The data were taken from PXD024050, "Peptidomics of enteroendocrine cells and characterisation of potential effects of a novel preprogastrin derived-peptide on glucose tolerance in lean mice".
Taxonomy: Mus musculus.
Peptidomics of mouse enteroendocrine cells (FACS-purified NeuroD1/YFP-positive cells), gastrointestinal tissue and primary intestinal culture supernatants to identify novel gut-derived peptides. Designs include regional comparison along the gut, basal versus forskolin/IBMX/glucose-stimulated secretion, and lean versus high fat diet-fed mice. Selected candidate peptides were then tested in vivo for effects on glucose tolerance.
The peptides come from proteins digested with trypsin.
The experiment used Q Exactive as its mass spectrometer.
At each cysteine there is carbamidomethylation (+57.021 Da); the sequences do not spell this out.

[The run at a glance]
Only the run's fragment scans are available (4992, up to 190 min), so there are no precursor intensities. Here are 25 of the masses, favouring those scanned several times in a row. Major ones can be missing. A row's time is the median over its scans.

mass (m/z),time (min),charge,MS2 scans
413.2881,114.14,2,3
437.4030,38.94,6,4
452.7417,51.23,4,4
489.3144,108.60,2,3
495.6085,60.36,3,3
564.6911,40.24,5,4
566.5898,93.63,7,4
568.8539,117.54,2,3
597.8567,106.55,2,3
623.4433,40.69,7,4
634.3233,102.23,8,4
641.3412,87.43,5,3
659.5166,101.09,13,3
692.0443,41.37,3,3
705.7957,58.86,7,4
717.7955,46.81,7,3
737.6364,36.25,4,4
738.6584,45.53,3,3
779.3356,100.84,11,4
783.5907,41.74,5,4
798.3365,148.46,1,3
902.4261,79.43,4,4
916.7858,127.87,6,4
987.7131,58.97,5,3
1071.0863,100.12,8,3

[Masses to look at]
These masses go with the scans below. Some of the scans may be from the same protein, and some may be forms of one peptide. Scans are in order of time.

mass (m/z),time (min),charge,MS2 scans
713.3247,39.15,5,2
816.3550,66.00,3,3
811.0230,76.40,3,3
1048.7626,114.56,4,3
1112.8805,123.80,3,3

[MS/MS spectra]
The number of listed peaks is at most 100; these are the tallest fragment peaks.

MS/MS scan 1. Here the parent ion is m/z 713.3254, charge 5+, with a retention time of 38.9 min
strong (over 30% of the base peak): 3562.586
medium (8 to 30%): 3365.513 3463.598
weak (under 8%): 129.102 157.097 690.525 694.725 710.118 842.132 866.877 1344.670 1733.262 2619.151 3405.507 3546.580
Match: VGNEKWTEGGGHS(ph)REGVDDQESLRPSNQQASK
Confidence: very weak
Alternative assignments: VGNEKWTEGGGHSREGVDDQESLRPS(ph)NQQASK (very weak); VGNEKWTEGGGHSREGVDDQESLRPSNQQAS(ph)K (very weak); VGNEKWTEGGGHSREGVDDQES(ph)LRPSNQQASK (very weak)
Protein: Secretogranin-1 (Chgb, P16014), if the peptide is right
Peaks accounted for under the best match: a2 at 129.102 | b2 at 157.097 | y12 at 1344.670 | y24 at 2619.151 | y31-H3PO4 at 3365.513 | precursor at 3562.586

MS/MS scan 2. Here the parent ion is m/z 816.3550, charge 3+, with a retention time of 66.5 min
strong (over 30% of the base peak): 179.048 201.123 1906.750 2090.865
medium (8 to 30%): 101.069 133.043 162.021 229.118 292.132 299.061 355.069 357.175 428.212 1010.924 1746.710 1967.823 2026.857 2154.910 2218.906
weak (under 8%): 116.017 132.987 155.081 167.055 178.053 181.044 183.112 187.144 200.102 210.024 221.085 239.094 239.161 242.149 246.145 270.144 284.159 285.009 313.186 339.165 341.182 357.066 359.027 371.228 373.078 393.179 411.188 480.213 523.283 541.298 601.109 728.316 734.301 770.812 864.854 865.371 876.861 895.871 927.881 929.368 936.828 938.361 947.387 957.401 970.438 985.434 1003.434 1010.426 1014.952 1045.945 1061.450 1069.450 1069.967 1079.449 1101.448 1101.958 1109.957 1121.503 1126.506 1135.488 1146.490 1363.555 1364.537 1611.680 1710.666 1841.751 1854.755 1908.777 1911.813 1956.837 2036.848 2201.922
Match: DLQALCCREGCSM(ox)KELSTLC
Confidence: very strong
Protein: Insulin-like peptide INSL5 (Insl5, Q9WUG6)
Peaks accounted for: Imm-C(cam) at 133.043 | y1 at 179.048 | int QA at 200.102 | a2 at 201.123 | b2 at 229.118 | int LQ at 242.149 | y2 at 292.132 | int LQA at 313.186 | b3-H2O at 339.165 | b3 at 357.175 | int KEL at 371.228 | y3 at 393.179 | b4-NH3 at 411.188 | b4 at 428.212 | y4 at 480.213 | b5-H2O at 523.283 | b5 at 541.298 | y14-H2O++ at 864.854 | b15++ at 927.881 | y16++ at 1010.426 | y16++ 13C at 1010.924 | y17++ at 1045.945 | b18-H2O++ at 1069.450 | b18-NH3++ at 1069.967 | y18-NH3++ at 1101.448 | y18-NH3++ 13C at 1101.958 | y18++ at 1109.957 | b19-NH3++ at 1126.506 | b9 at 1146.490 | b11 at 1363.555 | y14 at 1746.710 | b15 at 1854.755 | y15 at 1906.750 | b16 at 1967.823 | b17-H2O at 2036.848 | y17 at 2090.865 | y18-NH3 at 2201.922 | y18 at 2218.906

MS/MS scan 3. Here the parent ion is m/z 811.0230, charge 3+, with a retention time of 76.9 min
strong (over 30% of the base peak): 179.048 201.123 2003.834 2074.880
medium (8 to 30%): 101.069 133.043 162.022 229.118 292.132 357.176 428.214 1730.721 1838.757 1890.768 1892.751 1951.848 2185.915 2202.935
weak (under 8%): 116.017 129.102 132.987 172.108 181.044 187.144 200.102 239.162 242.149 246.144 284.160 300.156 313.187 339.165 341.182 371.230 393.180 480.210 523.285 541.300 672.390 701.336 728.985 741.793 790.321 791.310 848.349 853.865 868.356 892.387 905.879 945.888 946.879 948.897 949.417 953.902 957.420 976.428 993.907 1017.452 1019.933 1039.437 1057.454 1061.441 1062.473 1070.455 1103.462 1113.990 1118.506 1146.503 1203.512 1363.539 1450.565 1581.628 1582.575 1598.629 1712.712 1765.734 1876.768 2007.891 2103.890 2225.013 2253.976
Compared with scan 2, this peptide measures about 16.00 Da lighter. The peaks in common include scan 2's b4, b5, b9, b11, y1, y2, y3 and y4. Moved by the same mass: scan 2's b15 to 1838.757, b16 to 1951.848, y14 to 1730.721, y15 to 1890.768, y17 to 2074.880.
Match: DLQALCCREGCSMKELSTLC
Confidence: very strong
Protein: Insulin-like peptide INSL5 (Insl5, Q9WUG6)
Peaks accounted for: Imm-Q at 101.069 | Imm-C(cam) at 133.043 | int QA-CO at 172.108 | y1 at 179.048 | int QA at 200.102 | a2 at 201.123 | b2 at 229.118 | int LQ at 242.149 | y2 at 292.132 | int LQA at 313.187 | b3-H2O at 339.165 | b3 at 357.176 | int KEL at 371.230 | y3 at 393.180 | b4 at 428.214 | y4 at 480.210 | b5-H2O at 523.285 | b5 at 541.300 | b6 at 701.336 | b13++ at 791.310 | y15++ at 945.888 | b16++ at 976.428 | y16-NH3++ at 993.907 | b8 at 1017.452 | b17++ at 1019.933 | b18++ at 1070.455 | b19-NH3++ at 1118.506 | b9 at 1146.503 | b10 at 1203.512 | b11 at 1363.539 | b12 at 1450.565 | b13 at 1581.628 | y14-H2O at 1712.712 | y14 at 1730.721 | b15 at 1838.757 | y15 at 1890.768 | b16 at 1951.848 | y16 at 2003.834 | y17 at 2074.880 | y18-NH3 at 2185.915 | y18 at 2202.935

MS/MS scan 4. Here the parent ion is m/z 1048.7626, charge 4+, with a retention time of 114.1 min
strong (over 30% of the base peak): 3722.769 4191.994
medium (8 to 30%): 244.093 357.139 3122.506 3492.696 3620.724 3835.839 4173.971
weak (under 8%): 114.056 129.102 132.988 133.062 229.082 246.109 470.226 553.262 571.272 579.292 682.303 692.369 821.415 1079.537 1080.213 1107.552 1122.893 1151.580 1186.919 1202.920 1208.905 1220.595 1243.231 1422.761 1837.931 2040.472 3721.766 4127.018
Match: (ac)-ADQLTEEQIAEFKEAFSLFDKDGDGTITTKELGTVM(ox)R
Confidence: strong
Protein: Calmodulin-1 (Calm1, P0DP26)
Peaks accounted for: b1 at 114.056 | b2 at 229.082 | int DQ at 244.093 | b3 at 357.139 | b4 at 470.226 | b5-H2O at 553.262 | b5 at 571.272 | y5 at 579.292 | b6-H2O at 682.303 | y6 at 692.369 | y7 at 821.415 | y13 at 1422.761 | y17 at 1837.931 | y28 at 3122.506 | y31 at 3492.696 | y33 at 3722.769 | y34 at 3835.839 | precursor at 4191.994

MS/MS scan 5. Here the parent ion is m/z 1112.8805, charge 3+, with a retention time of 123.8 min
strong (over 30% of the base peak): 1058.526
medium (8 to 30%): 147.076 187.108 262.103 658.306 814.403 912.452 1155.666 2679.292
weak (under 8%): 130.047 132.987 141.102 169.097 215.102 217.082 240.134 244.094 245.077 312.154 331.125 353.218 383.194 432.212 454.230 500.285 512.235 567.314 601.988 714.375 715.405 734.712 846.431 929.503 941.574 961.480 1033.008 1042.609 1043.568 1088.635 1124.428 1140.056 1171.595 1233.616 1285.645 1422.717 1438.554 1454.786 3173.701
Match: DVPAALFSKLLFTDDSDSENLPFRPEGLDQ
Confidence: very strong
Protein: Peptide YY (Pyy, Q9EPS2)
Peaks accounted for: y1-NH3 at 130.047 | int PA-CO at 141.102 | y1 at 147.076 | int PA at 169.097 | a2 at 187.108 | b2 at 215.102 | int TD at 217.082 | int PAA at 240.134 | y2-H2O at 244.094 | y2-NH3 at 245.077 | y2 at 262.103 | b3 at 312.154 | int SEN at 331.125 | int PAAL at 353.218 | b4 at 383.194 | y4 at 432.212 | b5 at 454.230 | int PAALF at 500.285 | int PEGLD at 512.235 | b6 at 567.314 | y6 at 658.306 | b7 at 714.375 | y7 at 814.403 | b9 at 929.503 | y8 at 961.480 | b10 at 1042.609 | y9 at 1058.526 | b21++ at 1140.056 | b11 at 1155.666 | y10 at 1171.595 | y11 at 1285.645 | b24 at 2679.292

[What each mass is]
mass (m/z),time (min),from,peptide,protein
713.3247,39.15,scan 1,VGNEKWTEGGGHS(ph)REGVDDQESLRPSNQQASK (only a guess),"Chgb, if the peptide is right"
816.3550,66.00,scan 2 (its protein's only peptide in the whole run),DLQALCCREGCSM(ox)KELSTLC,Insl5 (rests on one peptide)
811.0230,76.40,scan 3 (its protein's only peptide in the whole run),DLQALCCREGCSMKELSTLC,Insl5 (rests on one peptide)
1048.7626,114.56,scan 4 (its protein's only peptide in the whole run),(ac)-ADQLTEEQIAEFKEAFSLFDKDGDGTITTKELGTVM(ox)R,Calm1 (rests on one peptide)
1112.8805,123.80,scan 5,DVPAALFSKLLFTDDSDSENLPFRPEGLDQ,Pyy